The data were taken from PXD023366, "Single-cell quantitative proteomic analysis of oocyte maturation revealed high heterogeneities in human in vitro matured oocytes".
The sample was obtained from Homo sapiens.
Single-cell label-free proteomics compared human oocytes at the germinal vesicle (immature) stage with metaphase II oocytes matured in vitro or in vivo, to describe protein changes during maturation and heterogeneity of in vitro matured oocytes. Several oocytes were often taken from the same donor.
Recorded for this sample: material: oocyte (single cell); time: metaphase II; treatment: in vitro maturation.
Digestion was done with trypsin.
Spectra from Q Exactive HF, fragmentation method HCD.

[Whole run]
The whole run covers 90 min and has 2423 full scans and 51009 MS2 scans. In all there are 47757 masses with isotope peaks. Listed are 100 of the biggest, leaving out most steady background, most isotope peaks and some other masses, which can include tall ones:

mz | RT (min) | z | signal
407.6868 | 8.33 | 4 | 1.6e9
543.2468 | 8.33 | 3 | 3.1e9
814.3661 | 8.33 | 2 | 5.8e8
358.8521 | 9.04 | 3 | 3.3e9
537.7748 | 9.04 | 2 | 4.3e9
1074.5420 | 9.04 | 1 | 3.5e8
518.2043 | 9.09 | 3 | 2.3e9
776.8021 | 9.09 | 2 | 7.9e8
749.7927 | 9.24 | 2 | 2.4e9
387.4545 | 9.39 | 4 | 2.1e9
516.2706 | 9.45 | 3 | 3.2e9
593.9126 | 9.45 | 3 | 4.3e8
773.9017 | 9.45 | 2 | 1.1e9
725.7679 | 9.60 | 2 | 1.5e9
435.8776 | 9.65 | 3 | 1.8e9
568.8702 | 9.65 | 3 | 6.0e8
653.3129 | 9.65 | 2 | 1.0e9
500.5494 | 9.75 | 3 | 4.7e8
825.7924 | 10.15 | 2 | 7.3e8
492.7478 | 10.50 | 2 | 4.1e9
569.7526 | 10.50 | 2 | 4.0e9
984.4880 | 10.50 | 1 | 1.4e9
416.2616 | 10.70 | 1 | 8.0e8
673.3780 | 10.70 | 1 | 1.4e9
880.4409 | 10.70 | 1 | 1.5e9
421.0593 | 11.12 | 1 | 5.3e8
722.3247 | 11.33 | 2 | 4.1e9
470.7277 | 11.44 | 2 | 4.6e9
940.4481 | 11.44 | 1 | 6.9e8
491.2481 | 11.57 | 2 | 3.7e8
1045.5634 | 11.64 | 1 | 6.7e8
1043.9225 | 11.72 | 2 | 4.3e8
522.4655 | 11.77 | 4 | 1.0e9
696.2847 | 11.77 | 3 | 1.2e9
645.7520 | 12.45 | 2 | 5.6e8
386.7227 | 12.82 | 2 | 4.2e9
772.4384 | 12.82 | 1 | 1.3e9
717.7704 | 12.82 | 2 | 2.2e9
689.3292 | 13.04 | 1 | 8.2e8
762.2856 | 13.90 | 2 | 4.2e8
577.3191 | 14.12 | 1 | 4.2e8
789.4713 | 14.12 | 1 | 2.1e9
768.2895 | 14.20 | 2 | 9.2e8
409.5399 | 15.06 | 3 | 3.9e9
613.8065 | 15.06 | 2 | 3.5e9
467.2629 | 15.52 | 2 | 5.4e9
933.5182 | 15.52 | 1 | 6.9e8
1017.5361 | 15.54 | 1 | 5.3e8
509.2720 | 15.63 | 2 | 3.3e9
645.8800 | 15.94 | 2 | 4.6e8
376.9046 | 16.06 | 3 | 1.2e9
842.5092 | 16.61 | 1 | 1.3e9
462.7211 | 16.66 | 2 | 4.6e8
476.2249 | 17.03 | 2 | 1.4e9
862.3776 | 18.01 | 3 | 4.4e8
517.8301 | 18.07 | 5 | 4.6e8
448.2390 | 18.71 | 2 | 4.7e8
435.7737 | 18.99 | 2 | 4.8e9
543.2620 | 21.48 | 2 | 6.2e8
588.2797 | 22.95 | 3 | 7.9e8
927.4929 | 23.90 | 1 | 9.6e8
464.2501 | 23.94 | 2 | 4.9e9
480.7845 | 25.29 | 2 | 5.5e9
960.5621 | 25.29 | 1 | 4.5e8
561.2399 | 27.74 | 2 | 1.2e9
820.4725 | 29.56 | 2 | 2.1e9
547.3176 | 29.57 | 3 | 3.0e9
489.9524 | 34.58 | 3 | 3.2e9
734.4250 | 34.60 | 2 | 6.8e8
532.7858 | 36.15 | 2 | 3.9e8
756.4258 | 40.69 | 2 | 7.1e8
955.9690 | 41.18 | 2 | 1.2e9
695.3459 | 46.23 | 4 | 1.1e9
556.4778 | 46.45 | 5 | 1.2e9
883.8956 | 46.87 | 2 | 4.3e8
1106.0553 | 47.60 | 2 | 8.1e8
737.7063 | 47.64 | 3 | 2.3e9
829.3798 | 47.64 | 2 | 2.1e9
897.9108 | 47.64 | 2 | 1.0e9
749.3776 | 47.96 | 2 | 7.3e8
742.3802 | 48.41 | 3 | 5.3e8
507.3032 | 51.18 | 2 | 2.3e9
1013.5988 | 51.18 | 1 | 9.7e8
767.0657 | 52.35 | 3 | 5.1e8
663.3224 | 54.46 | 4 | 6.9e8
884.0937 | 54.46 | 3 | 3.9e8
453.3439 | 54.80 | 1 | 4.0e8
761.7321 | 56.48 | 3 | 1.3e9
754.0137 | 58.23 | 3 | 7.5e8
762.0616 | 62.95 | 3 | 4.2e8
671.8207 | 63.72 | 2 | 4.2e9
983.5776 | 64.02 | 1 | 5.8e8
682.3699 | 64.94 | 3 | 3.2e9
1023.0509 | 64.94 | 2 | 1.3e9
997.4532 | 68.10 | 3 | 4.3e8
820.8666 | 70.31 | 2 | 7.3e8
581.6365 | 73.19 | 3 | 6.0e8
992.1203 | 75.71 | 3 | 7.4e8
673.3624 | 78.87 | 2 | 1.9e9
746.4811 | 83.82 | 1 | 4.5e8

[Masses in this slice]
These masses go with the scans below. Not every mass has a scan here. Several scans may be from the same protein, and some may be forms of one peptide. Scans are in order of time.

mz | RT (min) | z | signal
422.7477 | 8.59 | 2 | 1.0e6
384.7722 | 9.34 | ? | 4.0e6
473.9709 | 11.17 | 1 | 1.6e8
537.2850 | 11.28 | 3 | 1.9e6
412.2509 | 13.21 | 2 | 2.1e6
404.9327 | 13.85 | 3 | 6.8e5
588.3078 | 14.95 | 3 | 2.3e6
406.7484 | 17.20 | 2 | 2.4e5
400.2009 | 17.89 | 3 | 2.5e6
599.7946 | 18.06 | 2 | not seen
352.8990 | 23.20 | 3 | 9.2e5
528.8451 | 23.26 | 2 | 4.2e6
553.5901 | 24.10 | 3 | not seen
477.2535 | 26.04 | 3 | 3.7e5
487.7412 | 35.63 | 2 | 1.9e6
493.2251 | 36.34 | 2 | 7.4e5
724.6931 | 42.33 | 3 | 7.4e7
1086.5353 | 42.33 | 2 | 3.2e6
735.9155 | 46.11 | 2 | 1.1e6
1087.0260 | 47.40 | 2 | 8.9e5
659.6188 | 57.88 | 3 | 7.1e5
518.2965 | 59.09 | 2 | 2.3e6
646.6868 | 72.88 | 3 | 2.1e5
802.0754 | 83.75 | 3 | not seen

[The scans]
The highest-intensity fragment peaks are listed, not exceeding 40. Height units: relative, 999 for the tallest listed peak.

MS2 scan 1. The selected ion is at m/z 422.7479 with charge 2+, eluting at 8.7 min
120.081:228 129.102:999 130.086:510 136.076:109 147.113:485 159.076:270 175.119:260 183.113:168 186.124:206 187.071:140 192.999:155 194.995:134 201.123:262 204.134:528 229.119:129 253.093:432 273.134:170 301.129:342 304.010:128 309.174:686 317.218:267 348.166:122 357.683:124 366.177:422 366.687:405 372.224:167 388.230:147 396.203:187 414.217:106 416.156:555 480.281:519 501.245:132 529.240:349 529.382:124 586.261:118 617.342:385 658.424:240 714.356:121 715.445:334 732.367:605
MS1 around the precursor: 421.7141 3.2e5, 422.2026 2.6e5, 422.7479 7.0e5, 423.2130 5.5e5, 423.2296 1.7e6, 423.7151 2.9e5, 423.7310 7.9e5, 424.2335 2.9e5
Best match: EGEKLIR (fair, 70%); DAEKILR (speculative, 15%)
From: Interferon-induced GTP-binding protein Mx1 (MX1, P20591), if the peptide is right
Peak labels for the leading candidate: 175.119 = y1, 529.382 = y4, 658.424 = y5, 715.445 = y6, 187.071 = b2, 159.076 = a2
Likely co-fragmented peptide: IDHYLGK (2+), giving 147.113 = y1, 204.134 = y2, 229.119 = b2, 317.218 = y3, 366.177 = b3, 480.281 = y4, 529.240 = b4, 617.342 = y5, 732.367 = y6

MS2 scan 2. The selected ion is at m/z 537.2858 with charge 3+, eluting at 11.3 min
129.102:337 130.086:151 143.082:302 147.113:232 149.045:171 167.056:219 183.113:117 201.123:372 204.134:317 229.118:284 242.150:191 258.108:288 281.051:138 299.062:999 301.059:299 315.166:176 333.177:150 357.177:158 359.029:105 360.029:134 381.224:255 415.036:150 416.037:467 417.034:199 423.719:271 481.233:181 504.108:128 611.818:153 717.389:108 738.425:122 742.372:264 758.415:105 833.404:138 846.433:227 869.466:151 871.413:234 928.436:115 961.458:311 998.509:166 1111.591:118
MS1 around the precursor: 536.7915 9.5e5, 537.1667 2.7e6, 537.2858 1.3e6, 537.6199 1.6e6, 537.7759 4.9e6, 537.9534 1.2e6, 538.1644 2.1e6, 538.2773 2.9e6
Best match: AADLQLEMTQKPHK (firm, 99%)
From: Branched-chain-amino-acid aminotransferase, mitochondrial (BCAT2, O15382)
Peak labels: 147.113 = y1, 381.224 = y3, 738.425 = y6, 869.466 = y7, 998.509 = y8, 1111.591 = y9, 143.082 = b2, 258.108 = b3, 129.102 = y1-H2O, 130.086 = y1-NH3, 611.818 = y10-NH3++, 357.177 = internal DLQ

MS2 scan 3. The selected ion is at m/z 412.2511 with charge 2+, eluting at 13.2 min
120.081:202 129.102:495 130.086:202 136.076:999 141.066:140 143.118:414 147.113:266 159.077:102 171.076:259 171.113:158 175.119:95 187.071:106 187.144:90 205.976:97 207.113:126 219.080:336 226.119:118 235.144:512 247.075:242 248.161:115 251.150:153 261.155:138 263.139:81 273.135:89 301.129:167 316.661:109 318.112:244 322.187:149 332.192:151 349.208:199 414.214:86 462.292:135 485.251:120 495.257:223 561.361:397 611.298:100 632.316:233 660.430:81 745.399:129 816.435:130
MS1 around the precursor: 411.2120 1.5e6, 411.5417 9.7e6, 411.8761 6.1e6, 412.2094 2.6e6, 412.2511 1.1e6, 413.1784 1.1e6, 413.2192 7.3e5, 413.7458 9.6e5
Best match: YVVLTTK (firm, 99%)
From: Tissue alpha-L-fucosidase (FUCA1, P04066)
Peak labels: 147.113 = y1, 248.161 = y2, 349.208 = y3, 462.292 = y4, 561.361 = y5, 660.430 = y6, 263.139 = b2, 129.102 = y1-H2O, 130.086 = y1-NH3, 235.144 = a2, 136.076 = immonium Y
Likely co-fragmented peptide: VADMALHYANK (3+), giving 171.113 = b2, 261.155 = y2, 332.192 = y3, 495.257 = y4, 632.316 = y5, 745.399 = y6, 816.435 = y7

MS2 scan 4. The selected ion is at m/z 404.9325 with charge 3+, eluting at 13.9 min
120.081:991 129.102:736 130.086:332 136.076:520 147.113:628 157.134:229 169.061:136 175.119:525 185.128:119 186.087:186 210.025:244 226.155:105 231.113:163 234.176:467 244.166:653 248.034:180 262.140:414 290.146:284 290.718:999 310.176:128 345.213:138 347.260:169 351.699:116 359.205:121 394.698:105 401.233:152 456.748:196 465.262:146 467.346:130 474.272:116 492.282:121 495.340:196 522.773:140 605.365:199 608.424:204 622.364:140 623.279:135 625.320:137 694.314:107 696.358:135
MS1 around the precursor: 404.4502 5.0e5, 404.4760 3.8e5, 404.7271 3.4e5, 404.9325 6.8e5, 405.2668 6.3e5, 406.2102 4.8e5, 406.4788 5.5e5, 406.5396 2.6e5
Best match: RKPLIIFTPK (firm, 99%)
From: 2-oxoglutarate dehydrogenase complex component E1 (OGDH, Q02218) (or a close relative)
Peak labels: 147.113 = y1, 244.166 = y2, 345.213 = y3, 492.282 = y4, 605.365 = y5, 495.340 = b4, 608.424 = b5, 129.102 = y1-H2O, 130.086 = y1-NH3, 226.155 = y2-H2O, 474.272 = y4-H2O, 467.346 = a4, 120.081 = immonium F

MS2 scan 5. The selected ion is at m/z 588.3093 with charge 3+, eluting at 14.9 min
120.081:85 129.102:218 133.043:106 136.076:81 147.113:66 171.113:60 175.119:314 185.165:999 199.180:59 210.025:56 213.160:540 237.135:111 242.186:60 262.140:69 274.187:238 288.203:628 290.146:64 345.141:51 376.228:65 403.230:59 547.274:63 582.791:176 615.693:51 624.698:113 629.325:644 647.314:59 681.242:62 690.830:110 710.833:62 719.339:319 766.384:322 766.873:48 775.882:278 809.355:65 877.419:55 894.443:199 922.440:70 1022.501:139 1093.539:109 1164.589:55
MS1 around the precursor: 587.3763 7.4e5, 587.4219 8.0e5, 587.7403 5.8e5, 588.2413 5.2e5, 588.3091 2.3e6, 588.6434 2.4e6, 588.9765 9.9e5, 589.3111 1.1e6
Best match: VILGSEAAQQHPEEVR (firm, 99%)
From: Dipeptidyl peptidase 3 (DPP3, Q9NY33)
Peak labels: 175.119 = y1, 274.187 = y2, 403.230 = y3, 629.325 = y5, 766.384 = y6, 894.443 = y7, 1022.501 = y8, 1093.539 = y9, 547.274 = y9++, 582.791 = y10++, 647.314 = y11++, 690.830 = y12++, 719.339 = y13++, 775.882 = y14++, 213.160 = b2, 877.419 = y7-NH3, 710.833 = y13-NH3++, 766.873 = y14-H2O++, 185.165 = a2, 171.113 = internal LG, 345.141 = internal GSEA

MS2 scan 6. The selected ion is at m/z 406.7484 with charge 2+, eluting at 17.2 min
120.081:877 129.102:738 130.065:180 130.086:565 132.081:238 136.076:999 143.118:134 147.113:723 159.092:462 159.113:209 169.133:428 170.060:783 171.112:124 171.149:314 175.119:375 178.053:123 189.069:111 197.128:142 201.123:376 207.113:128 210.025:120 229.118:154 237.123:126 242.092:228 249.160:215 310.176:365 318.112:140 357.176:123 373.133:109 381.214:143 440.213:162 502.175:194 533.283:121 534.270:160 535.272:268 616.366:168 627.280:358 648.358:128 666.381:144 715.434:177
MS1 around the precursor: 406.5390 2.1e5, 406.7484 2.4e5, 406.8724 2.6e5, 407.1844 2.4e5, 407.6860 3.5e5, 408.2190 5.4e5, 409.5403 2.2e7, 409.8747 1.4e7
Best match: PVQDLIK (tentative, 60%)
Peak labels: 147.113 = y1, 616.366 = y5, 715.434 = y6, 197.128 = b2, 440.213 = b4, 666.381 = b6, 129.102 = y1-H2O, 130.086 = y1-NH3, 169.133 = a2, 357.176 = internal QDL

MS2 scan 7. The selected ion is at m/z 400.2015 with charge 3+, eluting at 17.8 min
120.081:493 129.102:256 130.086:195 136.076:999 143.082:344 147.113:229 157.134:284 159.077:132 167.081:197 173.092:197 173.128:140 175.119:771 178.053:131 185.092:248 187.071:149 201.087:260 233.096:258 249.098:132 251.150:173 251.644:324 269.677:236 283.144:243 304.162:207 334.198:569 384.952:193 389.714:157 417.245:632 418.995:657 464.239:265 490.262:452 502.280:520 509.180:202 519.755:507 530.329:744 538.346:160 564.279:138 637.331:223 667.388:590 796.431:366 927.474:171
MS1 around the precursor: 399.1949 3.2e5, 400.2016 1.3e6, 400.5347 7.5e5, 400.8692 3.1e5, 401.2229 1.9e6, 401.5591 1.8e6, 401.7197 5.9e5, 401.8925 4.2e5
Best match: AAEMEHLLER (firm, 99%)
From: E3 ubiquitin-protein ligase synoviolin (SYVN1, Q86TM6)
Peak labels: 175.119 = y1, 304.162 = y2, 417.245 = y3, 530.329 = y4, 667.388 = y5, 334.198 = y5++, 796.431 = y6, 927.474 = y7, 464.239 = y7++, 564.279 = y9++, 143.082 = b2, 389.714 = y6-H2O++, 519.755 = y8-H2O++, 173.092 = internal AE-CO, 201.087 = internal AE, 251.150 = internal HL

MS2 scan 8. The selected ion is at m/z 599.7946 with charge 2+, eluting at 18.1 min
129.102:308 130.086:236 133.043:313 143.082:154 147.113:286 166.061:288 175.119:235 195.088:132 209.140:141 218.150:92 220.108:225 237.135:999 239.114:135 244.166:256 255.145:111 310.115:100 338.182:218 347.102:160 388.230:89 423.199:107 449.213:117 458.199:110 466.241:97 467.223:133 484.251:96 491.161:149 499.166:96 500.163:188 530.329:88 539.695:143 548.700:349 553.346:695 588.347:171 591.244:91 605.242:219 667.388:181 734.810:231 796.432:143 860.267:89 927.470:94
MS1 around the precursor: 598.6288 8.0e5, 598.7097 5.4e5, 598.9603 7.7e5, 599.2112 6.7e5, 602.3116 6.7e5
The same neutral mass as scan 7, in a different charge state and at about the same time. The peaks in common include that scan's b2, y1, y4, y5, y6 and y7.
Best match: AAEMEHLLER (good, 90%)
From: E3 ubiquitin-protein ligase synoviolin (SYVN1, Q86TM6)
Peak labels: 175.119 = y1, 530.329 = y4, 667.388 = y5, 796.432 = y6, 927.470 = y7, 143.082 = b2

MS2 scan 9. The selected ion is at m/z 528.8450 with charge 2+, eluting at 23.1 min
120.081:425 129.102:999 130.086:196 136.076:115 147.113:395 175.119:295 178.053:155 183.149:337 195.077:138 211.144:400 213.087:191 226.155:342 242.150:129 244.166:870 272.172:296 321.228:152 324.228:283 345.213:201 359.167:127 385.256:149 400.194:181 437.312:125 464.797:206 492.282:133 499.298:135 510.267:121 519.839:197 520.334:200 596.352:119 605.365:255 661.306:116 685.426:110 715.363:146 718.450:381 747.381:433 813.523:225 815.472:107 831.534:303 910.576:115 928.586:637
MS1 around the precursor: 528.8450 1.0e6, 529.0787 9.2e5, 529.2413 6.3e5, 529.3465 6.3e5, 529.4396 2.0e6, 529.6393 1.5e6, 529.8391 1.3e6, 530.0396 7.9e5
Against scan 4, this peptide measures about 156.10 Da lighter. The peaks in common include scan 4's y1, y2, y3, y4 and y5.
Best match: KPLIIFTPK (firm, 99%)
From: 2-oxoglutarate dehydrogenase complex component E1 (OGDH, Q02218) (or a close relative)
Peak labels: 147.113 = y1, 244.166 = y2, 345.213 = y3, 492.282 = y4, 605.365 = y5, 718.450 = y6, 831.534 = y7, 928.586 = y8, 464.797 = y8++, 226.155 = b2, 813.523 = b7, 910.576 = b8, 129.102 = y1-H2O, 130.086 = y1-NH3, 321.228 = b3-H2O, 519.839 = parent-H2O++, 520.334 = parent-NH3++, 183.149 = internal PL-CO, 211.144 = internal PL, 324.228 = internal PLI, 437.312 = internal PLII, 685.426 = internal PLIIFT, 120.081 = immonium F

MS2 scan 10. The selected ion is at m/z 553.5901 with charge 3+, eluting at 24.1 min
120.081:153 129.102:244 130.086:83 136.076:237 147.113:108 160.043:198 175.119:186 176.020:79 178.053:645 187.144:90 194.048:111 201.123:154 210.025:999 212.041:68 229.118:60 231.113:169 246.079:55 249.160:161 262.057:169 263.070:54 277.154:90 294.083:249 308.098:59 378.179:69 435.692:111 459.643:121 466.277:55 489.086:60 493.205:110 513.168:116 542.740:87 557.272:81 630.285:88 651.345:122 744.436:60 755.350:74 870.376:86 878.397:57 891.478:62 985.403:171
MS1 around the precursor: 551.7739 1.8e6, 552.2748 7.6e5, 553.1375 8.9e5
Best match: QFEGLVDDC[Carbamidomethyl]EYKR (firm, 99%)
From: Disks large-associated protein 5 (DLGAP5, Q15398)
Peak labels: 175.119 = y1, 466.277 = y3, 755.350 = y5, 378.179 = y5++, 870.376 = y6, 435.692 = y6++, 985.403 = y7, 493.205 = y7++, 542.740 = y8++, 557.272 = b5-H2O, 120.081 = immonium F, 136.076 = immonium Y

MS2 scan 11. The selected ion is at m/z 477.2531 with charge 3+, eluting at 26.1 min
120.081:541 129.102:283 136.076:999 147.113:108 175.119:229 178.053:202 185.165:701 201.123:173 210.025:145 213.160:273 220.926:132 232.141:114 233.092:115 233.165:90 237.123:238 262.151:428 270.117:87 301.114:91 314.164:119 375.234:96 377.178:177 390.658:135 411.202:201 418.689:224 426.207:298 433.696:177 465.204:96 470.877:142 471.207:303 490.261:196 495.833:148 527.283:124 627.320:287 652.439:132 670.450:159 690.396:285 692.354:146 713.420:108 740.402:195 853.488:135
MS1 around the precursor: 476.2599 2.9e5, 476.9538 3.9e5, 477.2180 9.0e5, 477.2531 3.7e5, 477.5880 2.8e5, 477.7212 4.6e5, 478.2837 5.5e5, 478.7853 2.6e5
Best match: YNDALLIHDTVR (firm, 99%)
From: ATP-dependent RNA helicase DHX58 (DHX58, Q96C10)
Peak labels: 175.119 = y1, 375.234 = y3, 490.261 = y4, 627.320 = y5, 314.164 = y5++, 740.402 = y6, 853.488 = y7, 237.123 = y4-NH3++, 301.114 = internal NDA, 136.076 = immonium Y

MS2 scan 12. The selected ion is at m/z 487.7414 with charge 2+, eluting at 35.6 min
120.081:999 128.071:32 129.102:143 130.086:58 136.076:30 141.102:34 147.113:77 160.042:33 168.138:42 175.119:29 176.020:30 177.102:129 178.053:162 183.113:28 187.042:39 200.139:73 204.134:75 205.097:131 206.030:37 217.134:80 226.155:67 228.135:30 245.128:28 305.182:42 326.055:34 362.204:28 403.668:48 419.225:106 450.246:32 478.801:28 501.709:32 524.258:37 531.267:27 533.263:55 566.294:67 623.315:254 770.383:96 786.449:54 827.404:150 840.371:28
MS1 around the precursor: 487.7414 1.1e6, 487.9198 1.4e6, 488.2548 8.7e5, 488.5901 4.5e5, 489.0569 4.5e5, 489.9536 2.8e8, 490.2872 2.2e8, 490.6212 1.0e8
Best match: FGFGFGGTGK (firm, 99%)
From: ATP-dependent RNA helicase DDX1 (DDX1, Q92499)
Peak labels: 147.113 = y1, 204.134 = y2, 305.182 = y3, 362.204 = y4, 419.225 = y5, 566.294 = y6, 623.315 = y7, 770.383 = y8, 827.404 = y9, 205.097 = b2, 129.102 = y1-H2O, 130.086 = y1-NH3, 177.102 = a2, 120.081 = immonium F

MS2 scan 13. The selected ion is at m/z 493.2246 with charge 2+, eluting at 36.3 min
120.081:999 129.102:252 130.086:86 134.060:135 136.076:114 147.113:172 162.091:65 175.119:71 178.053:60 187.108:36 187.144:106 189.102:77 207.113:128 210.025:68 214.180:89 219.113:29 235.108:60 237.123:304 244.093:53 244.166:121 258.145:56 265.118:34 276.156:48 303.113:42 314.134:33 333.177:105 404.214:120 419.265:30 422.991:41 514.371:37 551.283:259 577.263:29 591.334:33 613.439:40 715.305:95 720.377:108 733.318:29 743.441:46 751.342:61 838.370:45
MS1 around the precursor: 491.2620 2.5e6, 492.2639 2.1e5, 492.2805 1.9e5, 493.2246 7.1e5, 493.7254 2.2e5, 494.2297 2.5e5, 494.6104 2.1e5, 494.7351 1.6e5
Best match: not identified

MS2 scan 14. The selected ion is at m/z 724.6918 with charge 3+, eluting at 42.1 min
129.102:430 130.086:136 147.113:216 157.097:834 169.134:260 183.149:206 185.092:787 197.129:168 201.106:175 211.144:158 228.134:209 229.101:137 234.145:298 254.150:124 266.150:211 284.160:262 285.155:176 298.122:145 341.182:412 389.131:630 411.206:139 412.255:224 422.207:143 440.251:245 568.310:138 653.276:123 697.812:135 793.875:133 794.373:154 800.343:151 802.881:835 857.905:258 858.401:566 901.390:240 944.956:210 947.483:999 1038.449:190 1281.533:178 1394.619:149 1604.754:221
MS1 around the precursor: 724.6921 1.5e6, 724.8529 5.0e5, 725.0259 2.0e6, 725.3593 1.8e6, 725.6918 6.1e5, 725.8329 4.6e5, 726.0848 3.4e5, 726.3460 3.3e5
Best match: SPVGVQPILNEHTFC[Carbamidomethyl]AGMSK (firm, 99%)
From: Haptoglobin (HP, P00738)
Peak labels: 147.113 = y1, 234.145 = y2, 422.207 = y4, 653.276 = y6, 800.343 = y7, 901.390 = y8, 1038.449 = y9, 1281.533 = y11, 1394.619 = y12, 697.812 = y12++, 1604.754 = y14, 802.881 = y14++, 944.956 = y17++, 185.092 = b2, 284.160 = b3, 341.182 = b4, 440.251 = b5, 568.310 = b6, 129.102 = y1-H2O, 130.086 = y1-NH3, 793.875 = y14-H2O++, 794.373 = y14-NH3++, 857.905 = y15-H2O++, 858.401 = y15-NH3++, 266.150 = b3-H2O, 157.097 = a2, 412.255 = a5, 169.134 = internal PV-CO, 183.149 = internal PI-CO, 197.129 = internal PV, 211.144 = internal PI, 228.134 = internal VQ, 254.150 = internal PVG, 285.155 = internal GVQ

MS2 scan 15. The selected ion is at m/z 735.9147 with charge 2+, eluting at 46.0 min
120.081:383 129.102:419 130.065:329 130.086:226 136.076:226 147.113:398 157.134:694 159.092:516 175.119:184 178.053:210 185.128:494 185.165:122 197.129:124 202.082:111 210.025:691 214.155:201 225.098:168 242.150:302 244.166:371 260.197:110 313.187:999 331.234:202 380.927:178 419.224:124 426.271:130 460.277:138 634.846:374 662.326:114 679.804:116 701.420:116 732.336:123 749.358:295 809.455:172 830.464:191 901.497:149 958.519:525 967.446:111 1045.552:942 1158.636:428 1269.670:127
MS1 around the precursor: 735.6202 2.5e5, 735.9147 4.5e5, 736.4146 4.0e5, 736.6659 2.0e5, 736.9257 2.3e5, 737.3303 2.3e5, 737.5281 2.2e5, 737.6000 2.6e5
Best match: AIQLSGAEQLEALK (firm, 99%)
From: COP9 signalosome complex subunit 4 (COPS4, Q9BT78)
Peak labels: 147.113 = y1, 260.197 = y2, 331.234 = y3, 460.277 = y4, 701.420 = y6, 830.464 = y7, 901.497 = y8, 958.519 = y9, 1045.552 = y10, 1158.636 = y11, 185.128 = b2, 313.187 = b3, 426.271 = b4, 129.102 = y1-H2O, 130.086 = y1-NH3, 1269.670 = y12-NH3, 634.846 = y12-H2O++, 157.134 = a2, 214.155 = internal IQ-CO, 242.150 = internal IQ

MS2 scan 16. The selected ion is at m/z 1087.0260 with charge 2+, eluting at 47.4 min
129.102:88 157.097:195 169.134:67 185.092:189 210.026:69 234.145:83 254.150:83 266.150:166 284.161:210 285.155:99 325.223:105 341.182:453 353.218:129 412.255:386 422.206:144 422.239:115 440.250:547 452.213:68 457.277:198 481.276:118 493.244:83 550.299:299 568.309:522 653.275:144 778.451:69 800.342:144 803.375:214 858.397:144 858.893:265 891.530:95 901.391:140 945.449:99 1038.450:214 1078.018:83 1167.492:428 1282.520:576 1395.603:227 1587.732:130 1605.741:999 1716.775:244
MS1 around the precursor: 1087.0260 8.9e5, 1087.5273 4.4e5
Compared with scan 14, the neutral mass is about 0.98 Da heavier. The peaks in common include that scan's b5, b6, y2, y4, y6, y7, y8 and y9. Moved by the same mass, divided by the ion's charge: that scan's y11 to 1282.520, y12 to 1395.603, y14 to 1605.741, y14++ to 803.375, y17++ to 945.449.
Best match: SPVGVQPILN[Deamidated]EHTFC[Carbamidomethyl]AGMSK (firm, 99%)
From: Haptoglobin (HP, P00738)
Peak labels: 234.145 = y2, 422.206 = y4, 493.244 = y5, 653.275 = y6, 800.342 = y7, 901.391 = y8, 1038.450 = y9, 1167.492 = y10, 1282.520 = y11, 1395.603 = y12, 1605.741 = y14, 803.375 = y14++, 945.449 = y17++, 185.092 = b2, 284.161 = b3, 341.182 = b4, 440.250 = b5, 568.309 = b6, 778.451 = b8, 891.530 = b9, 129.102 = y1-H2O, 1587.732 = y14-H2O, 1716.775 = y15-NH3, 858.397 = y15-H2O++, 858.893 = y15-NH3++, 266.150 = b3-H2O, 422.239 = b5-H2O, 550.299 = b6-H2O, 157.097 = a2, 412.255 = a5, 1078.018 = parent-H2O++, 254.150 = internal PVG, 285.155 = internal GVQ, 353.218 = internal PVGV, 481.276 = internal PVGVQ

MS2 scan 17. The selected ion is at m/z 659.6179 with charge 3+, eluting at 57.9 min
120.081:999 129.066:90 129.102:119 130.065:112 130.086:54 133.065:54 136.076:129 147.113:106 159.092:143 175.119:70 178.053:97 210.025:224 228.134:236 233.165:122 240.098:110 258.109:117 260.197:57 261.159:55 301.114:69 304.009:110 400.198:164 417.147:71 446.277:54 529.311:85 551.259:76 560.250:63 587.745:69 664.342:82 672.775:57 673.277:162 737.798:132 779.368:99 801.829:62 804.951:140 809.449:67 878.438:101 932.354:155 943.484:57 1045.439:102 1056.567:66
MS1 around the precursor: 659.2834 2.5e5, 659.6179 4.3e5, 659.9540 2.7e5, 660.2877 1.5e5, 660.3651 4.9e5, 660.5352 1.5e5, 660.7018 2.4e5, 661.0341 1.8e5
Best match: GLWQTC[Carbamidomethyl]GELMFSLEPR with an iron(III) ion in place of three protons (+52.911 Da) (unlocalised) (speculative, 35%)
From: Dipeptidyl peptidase 3 (DPP3, Q9NY33), if the peptide is right
Peak labels: 175.119 = y1, 932.354 = y7, 1045.439 = y8, 587.745 = y9++, 737.798 = y12-H2O++, 801.829 = y13-H2O++, 120.081 = immonium F, 159.092 = immonium W

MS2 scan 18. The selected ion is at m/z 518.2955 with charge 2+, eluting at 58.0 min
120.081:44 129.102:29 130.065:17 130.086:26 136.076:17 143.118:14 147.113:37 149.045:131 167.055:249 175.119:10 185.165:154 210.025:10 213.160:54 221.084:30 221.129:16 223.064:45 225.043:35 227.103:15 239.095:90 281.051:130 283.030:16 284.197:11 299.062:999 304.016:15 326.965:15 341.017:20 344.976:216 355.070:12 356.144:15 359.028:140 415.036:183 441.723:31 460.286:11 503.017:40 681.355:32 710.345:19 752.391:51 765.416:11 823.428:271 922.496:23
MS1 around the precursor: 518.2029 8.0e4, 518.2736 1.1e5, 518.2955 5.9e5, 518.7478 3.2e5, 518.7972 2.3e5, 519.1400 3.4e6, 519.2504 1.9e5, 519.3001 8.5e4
Best match: no confident match

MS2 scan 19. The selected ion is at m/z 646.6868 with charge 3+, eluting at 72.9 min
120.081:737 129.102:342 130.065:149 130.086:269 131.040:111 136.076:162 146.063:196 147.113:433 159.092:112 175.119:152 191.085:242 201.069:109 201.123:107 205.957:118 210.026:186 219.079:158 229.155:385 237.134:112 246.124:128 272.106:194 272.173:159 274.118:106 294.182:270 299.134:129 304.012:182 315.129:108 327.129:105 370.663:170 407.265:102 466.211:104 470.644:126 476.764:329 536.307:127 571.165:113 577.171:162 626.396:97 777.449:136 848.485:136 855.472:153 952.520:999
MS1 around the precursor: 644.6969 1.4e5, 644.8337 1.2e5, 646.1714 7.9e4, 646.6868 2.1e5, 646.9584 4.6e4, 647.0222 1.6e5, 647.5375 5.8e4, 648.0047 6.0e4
Best match: SWGVATASLIPNDQLLPR (good, 90%)
From: Caprin-2 (CAPRIN2, Q6IMN6)
Peak labels: 175.119 = y1, 272.173 = y2, 626.396 = y5, 855.472 = y7, 952.520 = y8, 476.764 = y8++, 274.118 = b2, 246.124 = a2, 327.129 = internal PND, 159.092 = immonium W

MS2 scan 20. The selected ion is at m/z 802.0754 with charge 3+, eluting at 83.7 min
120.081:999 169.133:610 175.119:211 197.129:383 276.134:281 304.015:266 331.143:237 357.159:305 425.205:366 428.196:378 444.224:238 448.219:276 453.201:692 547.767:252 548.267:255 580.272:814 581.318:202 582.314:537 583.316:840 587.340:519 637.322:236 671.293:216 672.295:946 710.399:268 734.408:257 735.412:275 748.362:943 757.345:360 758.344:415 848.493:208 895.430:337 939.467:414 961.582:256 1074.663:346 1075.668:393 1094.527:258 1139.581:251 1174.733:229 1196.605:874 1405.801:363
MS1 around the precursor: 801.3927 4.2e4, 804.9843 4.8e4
Best match: unassigned

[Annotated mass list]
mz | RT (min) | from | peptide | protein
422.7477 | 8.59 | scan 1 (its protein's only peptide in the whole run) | EGEKLIR (uncertain) | MX1, if the peptide is right (rests on one peptide)
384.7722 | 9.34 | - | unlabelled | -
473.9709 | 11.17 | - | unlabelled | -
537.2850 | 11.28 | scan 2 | AADLQLEMTQKPHK | BCAT2
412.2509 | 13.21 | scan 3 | YVVLTTK | FUCA1
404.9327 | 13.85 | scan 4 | RKPLIIFTPK | OGDH (or a close relative)
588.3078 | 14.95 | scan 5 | VILGSEAAQQHPEEVR | DPP3
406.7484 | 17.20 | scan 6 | PVQDLIK (uncertain) | -
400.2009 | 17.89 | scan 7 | AAEMEHLLER | SYVN1
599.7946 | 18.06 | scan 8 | AAEMEHLLER | SYVN1
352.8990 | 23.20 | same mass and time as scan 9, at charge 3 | KPLIIFTPK | OGDH (or a close relative)
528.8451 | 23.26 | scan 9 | KPLIIFTPK | OGDH (or a close relative)
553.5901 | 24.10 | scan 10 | QFEGLVDDC[Carbamidomethyl]EYKR | DLGAP5
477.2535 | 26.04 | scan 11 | YNDALLIHDTVR | DHX58
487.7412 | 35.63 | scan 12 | FGFGFGGTGK | DDX1
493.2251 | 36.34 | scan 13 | unlabelled | -
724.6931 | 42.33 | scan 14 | SPVGVQPILNEHTFC[Carbamidomethyl]AGMSK | HP
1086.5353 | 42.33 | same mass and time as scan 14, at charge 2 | SPVGVQPILNEHTFC[Carbamidomethyl]AGMSK | HP
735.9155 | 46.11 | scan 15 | AIQLSGAEQLEALK | COPS4
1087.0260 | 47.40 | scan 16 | SPVGVQPILN[Deamidated]EHTFC[Carbamidomethyl]AGMSK | HP
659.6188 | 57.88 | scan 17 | GLWQTC[Carbamidomethyl]GELMFSLEPR, carrying an iron(III) ion in place of three protons (+52.911 Da) at an undetermined site (only a guess) | DPP3, if the peptide is right
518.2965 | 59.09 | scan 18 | unlabelled | -
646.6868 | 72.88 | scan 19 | SWGVATASLIPNDQLLPR | CAPRIN2
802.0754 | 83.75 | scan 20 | unlabelled | -

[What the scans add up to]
- Scans 4 and 9: 2 peptides of 2-oxoglutarate dehydrogenase complex component E1 (OGDH, Q02218). These scans cover residues 851-860 of its 1023 residues. Each could also come from a close relative.